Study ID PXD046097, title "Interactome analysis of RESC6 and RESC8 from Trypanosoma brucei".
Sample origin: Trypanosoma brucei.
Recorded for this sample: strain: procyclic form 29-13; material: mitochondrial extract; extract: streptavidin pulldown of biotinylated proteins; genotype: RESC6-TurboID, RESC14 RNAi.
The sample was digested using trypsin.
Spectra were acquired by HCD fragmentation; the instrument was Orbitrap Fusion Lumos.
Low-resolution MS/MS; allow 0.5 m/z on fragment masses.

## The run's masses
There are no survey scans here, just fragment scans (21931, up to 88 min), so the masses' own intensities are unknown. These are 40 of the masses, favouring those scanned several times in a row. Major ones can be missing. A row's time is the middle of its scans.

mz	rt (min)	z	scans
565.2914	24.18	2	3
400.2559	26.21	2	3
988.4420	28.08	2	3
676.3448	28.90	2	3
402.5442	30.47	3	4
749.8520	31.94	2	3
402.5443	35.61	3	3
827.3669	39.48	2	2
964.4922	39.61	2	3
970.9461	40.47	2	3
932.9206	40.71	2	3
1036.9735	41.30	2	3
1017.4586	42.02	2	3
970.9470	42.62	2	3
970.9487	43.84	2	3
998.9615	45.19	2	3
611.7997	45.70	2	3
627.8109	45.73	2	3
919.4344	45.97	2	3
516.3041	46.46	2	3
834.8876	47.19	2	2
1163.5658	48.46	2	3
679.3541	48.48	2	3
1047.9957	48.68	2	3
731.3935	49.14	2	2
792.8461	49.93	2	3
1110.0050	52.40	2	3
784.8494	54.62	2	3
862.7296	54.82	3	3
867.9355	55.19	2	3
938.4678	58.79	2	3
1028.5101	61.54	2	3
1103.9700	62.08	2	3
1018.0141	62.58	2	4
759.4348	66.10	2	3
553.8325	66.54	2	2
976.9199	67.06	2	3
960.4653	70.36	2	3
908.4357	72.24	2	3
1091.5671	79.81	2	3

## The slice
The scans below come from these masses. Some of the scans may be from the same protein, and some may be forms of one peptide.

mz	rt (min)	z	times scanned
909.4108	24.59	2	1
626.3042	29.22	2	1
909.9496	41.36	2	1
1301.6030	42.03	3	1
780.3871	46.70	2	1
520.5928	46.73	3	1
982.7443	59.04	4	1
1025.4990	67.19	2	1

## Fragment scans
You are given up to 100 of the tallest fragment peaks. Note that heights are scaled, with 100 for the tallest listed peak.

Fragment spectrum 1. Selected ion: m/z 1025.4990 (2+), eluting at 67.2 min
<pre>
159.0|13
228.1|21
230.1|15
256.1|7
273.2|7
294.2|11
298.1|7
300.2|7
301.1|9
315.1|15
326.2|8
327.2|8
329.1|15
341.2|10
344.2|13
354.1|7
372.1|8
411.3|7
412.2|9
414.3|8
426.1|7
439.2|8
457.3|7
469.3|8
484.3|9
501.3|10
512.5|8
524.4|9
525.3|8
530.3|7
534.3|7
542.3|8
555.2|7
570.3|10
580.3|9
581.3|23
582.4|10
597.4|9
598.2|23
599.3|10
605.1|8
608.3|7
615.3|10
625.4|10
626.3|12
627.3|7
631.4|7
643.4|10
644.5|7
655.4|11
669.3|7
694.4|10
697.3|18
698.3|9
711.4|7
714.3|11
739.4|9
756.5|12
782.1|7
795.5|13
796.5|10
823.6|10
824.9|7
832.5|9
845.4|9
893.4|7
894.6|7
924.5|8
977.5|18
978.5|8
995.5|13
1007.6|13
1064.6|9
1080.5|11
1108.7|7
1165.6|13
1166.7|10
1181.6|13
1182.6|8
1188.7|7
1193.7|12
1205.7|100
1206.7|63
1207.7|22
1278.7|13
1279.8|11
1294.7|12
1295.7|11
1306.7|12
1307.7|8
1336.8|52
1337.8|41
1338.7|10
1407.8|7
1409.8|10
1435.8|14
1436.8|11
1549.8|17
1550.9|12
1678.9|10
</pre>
Proposed sequence: GDGAAENVMPLAETLGTEFK
How sure: 99%
Fragment assignments: 1205.7 = y11; 1206.7 = y11 isotope; 1336.8 = y12; 1337.8 = y12 isotope; 598.2 = b7-NH3; 581.3 = y5; 977.5 = y9-H2O; 697.3 = b8-NH3; 1549.8 = y14; 230.1 = b3; 1435.8 = y13; 795.5 = y7; 344.2 = a5; 995.5 = y9; 1550.9 = y14 isotope; 294.2 = y2; 714.3 = b8; 1436.8 = y13 isotope; 694.4 = y6; 582.4 = y5 isotope; 501.3 = b6; 1678.9 = y15; 615.3 = b7; 599.3 = b7-NH3 isotope; 698.3 = b8-NH3 isotope; 845.4 = b9; 524.4 = y4; 301.1 = b4; 372.1 = b5; 354.1 = b5-H2O; 273.2 = a4; 1108.7 = y10; 1188.7 = y11-NH3

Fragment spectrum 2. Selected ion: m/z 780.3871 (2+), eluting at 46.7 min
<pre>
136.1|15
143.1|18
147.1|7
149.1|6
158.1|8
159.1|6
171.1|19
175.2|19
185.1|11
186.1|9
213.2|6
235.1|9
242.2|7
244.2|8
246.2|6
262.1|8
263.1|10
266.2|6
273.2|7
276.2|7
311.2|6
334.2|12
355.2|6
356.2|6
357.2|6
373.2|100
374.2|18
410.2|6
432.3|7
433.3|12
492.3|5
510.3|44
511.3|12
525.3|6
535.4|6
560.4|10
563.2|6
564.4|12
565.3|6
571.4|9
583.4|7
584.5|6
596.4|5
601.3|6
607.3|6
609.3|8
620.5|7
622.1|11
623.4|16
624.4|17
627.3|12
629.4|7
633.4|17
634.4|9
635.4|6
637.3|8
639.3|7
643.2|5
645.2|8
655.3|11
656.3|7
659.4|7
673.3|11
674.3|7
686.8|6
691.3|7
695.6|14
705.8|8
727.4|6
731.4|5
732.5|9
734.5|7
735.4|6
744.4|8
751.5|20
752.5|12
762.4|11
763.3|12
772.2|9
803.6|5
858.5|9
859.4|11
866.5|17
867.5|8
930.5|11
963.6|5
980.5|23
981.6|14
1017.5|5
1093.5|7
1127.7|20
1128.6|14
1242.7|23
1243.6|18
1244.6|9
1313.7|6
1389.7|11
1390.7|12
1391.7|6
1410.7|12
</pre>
Proposed sequence: VAFDFNDQLHPTR
How sure: 99%
Fragment assignments: 373.2 = y3; 510.3 = y4; 1242.7 = y10; 980.5 = y8; 1127.7 = y9; 751.5 = y6; 171.1 = b2; 175.2 = y1; 374.2 = y3 isotope; 143.1 = a2; 1243.6 = y10 isotope; 866.5 = y7; 623.4 = y5; 695.6 = y11(2+); 1128.6 = y9 isotope; 981.6 = y8 isotope; 511.3 = y4 isotope; 433.3 = b4; 564.4 = y9(2+); 1390.7 = y11 isotope; 752.5 = y6 isotope; 622.1 = y10(2+); 1389.7 = y11; 158.1 = y1-NH3; 867.5 = y7 isotope; 734.5 = y6-NH3; 276.2 = y2; 356.2 = y3-NH3; 355.2 = y3-H2O; 963.6 = y8-NH3; 492.3 = y4-H2O

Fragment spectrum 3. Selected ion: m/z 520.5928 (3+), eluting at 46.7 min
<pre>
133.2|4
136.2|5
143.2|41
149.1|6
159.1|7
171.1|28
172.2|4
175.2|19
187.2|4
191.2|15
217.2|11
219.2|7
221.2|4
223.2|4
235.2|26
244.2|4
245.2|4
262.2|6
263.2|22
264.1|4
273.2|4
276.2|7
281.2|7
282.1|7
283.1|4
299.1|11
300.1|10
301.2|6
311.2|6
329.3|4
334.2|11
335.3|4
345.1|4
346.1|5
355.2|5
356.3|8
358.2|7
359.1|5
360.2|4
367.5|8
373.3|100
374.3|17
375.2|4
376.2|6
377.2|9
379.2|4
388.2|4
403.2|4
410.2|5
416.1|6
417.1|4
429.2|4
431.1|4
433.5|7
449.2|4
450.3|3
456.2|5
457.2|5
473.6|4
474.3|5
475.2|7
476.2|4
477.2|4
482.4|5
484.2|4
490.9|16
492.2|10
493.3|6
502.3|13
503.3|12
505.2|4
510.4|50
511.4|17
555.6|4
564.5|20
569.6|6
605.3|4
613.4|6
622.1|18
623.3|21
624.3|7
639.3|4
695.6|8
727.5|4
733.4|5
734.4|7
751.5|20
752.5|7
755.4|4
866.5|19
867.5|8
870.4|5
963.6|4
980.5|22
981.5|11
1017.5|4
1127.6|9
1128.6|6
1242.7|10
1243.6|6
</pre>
Same neutral mass as scan 2, at another charge and at about the same time. Shared peaks include scan 2's y6, y7, y8, y9, y9(2+), y10, y10(2+) and y11(2+).
Proposed sequence: VAFDFNDQLHPTR
How sure: 99%
Fragment assignments: 373.3 = y3; 510.4 = y4; 143.2 = a2; 171.1 = b2; 980.5 = y8; 623.3 = y5; 564.5 = y9(2+); 751.5 = y6; 175.2 = y1; 866.5 = y7; 622.1 = y10(2+); 374.3 = y3 isotope; 511.4 = y4 isotope; 490.9 = y8(2+); 981.5 = y8 isotope; 217.2 = b4(2+); 1242.7 = y10; 1127.6 = y9; 695.6 = y11(2+); 867.5 = y7 isotope; 356.3 = y3-NH3; 752.5 = y6 isotope; 624.3 = y5 isotope; 276.2 = y2; 1243.6 = y10 isotope; 1128.6 = y9 isotope; 376.2 = y6(2+); 355.2 = y3-H2O

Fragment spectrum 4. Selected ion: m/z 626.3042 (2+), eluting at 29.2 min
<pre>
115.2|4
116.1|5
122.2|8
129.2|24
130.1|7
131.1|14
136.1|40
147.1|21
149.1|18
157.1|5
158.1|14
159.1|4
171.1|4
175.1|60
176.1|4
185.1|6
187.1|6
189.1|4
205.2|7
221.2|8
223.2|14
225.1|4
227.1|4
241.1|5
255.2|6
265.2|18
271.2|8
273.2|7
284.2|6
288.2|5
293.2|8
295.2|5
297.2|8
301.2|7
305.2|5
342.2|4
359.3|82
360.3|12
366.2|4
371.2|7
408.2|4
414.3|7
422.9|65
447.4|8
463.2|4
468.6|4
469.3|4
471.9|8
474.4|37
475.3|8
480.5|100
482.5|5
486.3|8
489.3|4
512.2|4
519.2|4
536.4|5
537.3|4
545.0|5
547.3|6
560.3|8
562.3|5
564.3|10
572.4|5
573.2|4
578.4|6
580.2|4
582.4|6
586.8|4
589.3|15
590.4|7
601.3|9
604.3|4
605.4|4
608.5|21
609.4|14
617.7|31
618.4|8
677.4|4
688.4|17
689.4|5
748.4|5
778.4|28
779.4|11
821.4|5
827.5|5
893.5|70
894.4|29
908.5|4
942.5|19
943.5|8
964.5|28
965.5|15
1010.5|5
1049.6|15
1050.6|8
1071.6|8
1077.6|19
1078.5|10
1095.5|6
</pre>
Proposed sequence: YEDRVDDALR
How sure: 99%
Fragment assignments: 480.5 = y8(2+); 359.3 = y3; 893.5 = b7; 422.9 = y7(2+); 175.1 = y1; 474.4 = y4; 617.7 = precursor-H2O(2+); 894.4 = b7 isotope; 964.5 = b8; 778.4 = b6; 942.5 = y8-NH3; 1077.6 = b9; 265.2 = a2; 688.4 = y6; 1049.6 = a9; 589.3 = y5; 965.5 = b8 isotope; 158.1 = y1-NH3; 360.3 = y3 isotope; 779.4 = b6 isotope; 1078.5 = b9 isotope; 564.3 = b4; 271.2 = y2-NH3; 293.2 = b2; 943.5 = y8-NH3 isotope; 475.3 = y4 isotope; 447.4 = b7(2+); 1071.6 = y9-NH3; 590.4 = y5 isotope; 547.3 = b4-NH3; 689.4 = y6 isotope; 827.5 = y7-NH3; 295.2 = y5(2+); 572.4 = y5-NH3; 288.2 = y2; 408.2 = b3; 342.2 = y3-NH3

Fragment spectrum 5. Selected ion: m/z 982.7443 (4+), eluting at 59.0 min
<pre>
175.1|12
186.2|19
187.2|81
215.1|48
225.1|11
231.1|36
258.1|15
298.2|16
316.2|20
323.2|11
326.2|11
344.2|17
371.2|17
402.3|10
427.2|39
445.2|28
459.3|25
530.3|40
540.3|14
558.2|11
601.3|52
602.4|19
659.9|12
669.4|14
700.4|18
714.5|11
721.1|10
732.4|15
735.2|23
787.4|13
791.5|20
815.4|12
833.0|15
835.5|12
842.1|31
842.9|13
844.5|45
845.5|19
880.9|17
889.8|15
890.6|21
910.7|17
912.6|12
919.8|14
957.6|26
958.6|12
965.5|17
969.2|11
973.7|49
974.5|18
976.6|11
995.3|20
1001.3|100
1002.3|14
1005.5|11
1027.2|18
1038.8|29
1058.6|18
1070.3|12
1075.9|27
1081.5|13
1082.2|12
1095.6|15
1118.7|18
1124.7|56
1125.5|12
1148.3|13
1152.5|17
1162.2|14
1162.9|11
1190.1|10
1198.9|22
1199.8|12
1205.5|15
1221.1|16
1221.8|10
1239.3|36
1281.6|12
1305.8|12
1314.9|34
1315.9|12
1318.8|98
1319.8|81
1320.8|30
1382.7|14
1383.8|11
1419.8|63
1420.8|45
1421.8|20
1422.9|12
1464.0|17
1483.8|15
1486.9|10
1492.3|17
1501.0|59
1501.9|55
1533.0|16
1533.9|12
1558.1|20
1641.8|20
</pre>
Proposed sequence: TLTEIEQLPFQSTHNTSDESHITPYTLGSVAAGVQR
How sure: 99%
Fragment assignments: 1001.3 = y19(2+); 1318.8 = y13; 187.2 = a2; 1319.8 = y13 isotope; 1419.8 = y14; 1501.0 = y28(2+); 1124.7 = y31(3+); 601.3 = y6; 215.1 = b2; 844.5 = y9; 1420.8 = y14 isotope; 530.3 = y5; 427.2 = b4-H2O; 1314.9 = y25(2+); 445.2 = b4; 957.6 = y10; 459.3 = y4; 1198.9 = b21(2+); 316.2 = b3; 602.4 = y6 isotope; 845.5 = y9 isotope; 700.4 = y7; 1058.6 = y11; 298.2 = b3-H2O; 1533.0 = y15; 540.3 = b5-H2O; 669.4 = b6-H2O; 787.4 = y8; 815.4 = b7; 958.6 = y10 isotope; 659.9 = y13(2+); 1305.8 = b23(2+) or y25-H2O(2+); 835.5 = y16(2+); 175.1 = y1; 1533.9 = y15 isotope; 558.2 = b5; 402.3 = y3

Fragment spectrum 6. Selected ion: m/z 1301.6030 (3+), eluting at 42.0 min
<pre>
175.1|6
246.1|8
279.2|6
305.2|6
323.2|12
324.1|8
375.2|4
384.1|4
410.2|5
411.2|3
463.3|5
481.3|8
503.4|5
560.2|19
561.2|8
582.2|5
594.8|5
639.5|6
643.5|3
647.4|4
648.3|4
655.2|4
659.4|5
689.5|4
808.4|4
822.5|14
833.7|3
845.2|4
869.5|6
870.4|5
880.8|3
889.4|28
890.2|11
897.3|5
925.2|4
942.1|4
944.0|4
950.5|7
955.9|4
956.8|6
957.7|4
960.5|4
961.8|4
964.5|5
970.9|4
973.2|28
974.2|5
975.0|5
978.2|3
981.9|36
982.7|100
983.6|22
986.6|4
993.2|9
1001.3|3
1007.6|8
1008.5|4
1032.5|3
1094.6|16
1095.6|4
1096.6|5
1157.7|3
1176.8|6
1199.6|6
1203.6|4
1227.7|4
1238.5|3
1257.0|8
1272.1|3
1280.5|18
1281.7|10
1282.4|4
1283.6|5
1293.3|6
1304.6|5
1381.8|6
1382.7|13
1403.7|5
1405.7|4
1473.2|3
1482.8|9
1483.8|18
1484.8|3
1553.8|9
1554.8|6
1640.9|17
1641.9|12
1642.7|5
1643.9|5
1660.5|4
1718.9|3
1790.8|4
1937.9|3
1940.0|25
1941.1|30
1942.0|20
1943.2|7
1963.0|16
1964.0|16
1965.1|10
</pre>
Proposed sequence: not identified

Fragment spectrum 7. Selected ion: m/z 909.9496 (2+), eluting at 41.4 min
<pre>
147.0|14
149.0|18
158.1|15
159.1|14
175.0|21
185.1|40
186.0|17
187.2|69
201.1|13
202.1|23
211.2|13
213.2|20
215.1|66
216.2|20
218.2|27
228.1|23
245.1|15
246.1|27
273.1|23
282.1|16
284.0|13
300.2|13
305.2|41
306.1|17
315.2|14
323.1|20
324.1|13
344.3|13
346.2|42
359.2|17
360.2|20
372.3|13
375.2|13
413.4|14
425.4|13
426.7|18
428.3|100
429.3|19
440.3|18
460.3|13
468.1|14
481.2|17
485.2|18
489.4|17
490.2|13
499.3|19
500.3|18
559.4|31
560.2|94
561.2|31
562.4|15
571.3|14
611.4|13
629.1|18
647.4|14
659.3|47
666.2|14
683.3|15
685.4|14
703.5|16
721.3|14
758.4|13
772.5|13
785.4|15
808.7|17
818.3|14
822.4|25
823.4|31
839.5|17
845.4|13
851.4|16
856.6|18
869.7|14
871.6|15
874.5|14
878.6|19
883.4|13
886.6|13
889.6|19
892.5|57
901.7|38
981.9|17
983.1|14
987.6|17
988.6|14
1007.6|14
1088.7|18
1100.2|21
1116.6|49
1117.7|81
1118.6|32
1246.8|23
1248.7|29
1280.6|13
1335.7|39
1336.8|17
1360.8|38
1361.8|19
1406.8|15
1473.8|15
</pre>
Proposed sequence: TIMINEPQC[Carbamidomethyl]NQ[Deamidated]ALSAK
How sure: 45%
Not ruled out: TIMINEPQC[Carbamidomethyl]N[Deamidated]QALSAK 35%; another sequence or form 20%
The site of the modification is ambiguous.
Fragment assignments (top candidate): 1117.7 = y10; 187.2 = a2; 215.1 = b2; 892.5 = y8; 346.2 = b3; 305.2 = y3; 1360.8 = y12; 1118.6 = y10 isotope; 559.4 = y10(2+); 218.2 = y2; 1246.8 = y11; 1361.8 = y12 isotope; 489.4 = y5; 1473.8 = y13; 685.4 = b6-NH3; 147.0 = y1; 874.5 = y8-H2O

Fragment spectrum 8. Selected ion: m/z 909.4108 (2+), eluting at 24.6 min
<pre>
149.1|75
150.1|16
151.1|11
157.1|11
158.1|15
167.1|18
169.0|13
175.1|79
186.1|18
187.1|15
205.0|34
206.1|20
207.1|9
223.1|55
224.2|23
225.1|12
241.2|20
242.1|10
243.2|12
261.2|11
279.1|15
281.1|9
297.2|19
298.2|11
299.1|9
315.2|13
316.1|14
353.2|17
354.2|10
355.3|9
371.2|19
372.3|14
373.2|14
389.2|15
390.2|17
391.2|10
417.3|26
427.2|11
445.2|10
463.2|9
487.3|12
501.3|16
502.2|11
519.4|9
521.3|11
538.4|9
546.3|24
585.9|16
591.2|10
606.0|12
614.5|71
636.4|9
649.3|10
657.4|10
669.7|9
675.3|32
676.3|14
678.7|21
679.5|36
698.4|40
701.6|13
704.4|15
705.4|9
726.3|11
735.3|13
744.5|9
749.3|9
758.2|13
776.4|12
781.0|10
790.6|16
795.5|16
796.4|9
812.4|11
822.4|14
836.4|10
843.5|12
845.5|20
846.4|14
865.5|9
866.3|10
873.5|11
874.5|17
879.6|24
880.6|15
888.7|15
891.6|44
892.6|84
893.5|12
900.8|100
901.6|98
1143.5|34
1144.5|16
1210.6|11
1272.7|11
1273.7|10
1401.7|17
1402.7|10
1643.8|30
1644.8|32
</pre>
Proposed sequence: GQFEEGHSRDEELER
How sure: 99%
Fragment assignments: 900.8 = precursor-H2O(2+); 175.1 = y1; 614.5 = y10(2+); 1143.5 = b10; 1644.8 = b14 isotope; 675.3 = y5; 1643.8 = b14; 417.3 = y3; 546.3 = y4; 186.1 = b2; 1401.7 = b12; 1144.5 = b10 isotope; 585.9 = y9(2+); 158.1 = a2 or y1-NH3; 316.1 = b3-NH3; 676.3 = y5 isotope; 315.2 = b3-H2O; 169.0 = b2-NH3; 157.1 = y1-H2O; 1210.6 = y10-NH3; 1272.7 = b11; 445.2 = b4-NH3; 1273.7 = b11 isotope; 1402.7 = b12 isotope; 591.2 = b5

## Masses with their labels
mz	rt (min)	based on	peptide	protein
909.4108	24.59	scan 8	GQFEEGHSRDEELER	Enoyl-CoA hydratase/isomerase domain-containing protein (Q383R4)
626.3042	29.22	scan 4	YEDRVDDALR	Enoyl-CoA hydratase/isomerase domain-containing protein (Q383R4)
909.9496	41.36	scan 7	TIMINEPQC[Carbamidomethyl]NQ[Deamidated]ALSAK (site uncertain)	Enoyl-CoA hydratase/isomerase domain-containing protein (Q383R4)
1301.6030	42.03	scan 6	no label	-
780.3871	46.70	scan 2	VAFDFNDQLHPTR	Enoyl-CoA hydratase/isomerase domain-containing protein (Q383R4)
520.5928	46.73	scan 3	VAFDFNDQLHPTR	Enoyl-CoA hydratase/isomerase domain-containing protein (Q383R4)
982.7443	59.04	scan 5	TLTEIEQLPFQSTHNTSDESHITPYTLGSVAAGVQR	Enoyl-CoA hydratase/isomerase domain-containing protein (Q383R4)
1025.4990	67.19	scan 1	GDGAAENVMPLAETLGTEFK	Enoyl-CoA hydratase/isomerase domain-containing protein (Q383R4)

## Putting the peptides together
- Scans 1, 2, 3, 4, 5, 7 and 8: 6 peptides of Enoyl-CoA hydratase/isomerase domain-containing protein (Tb11.01.1910, Q383R4). These scans cover residues 99-111, 258-273, 381-390, 568-603, 824-843 and 1140-1154 of its 1211 residues.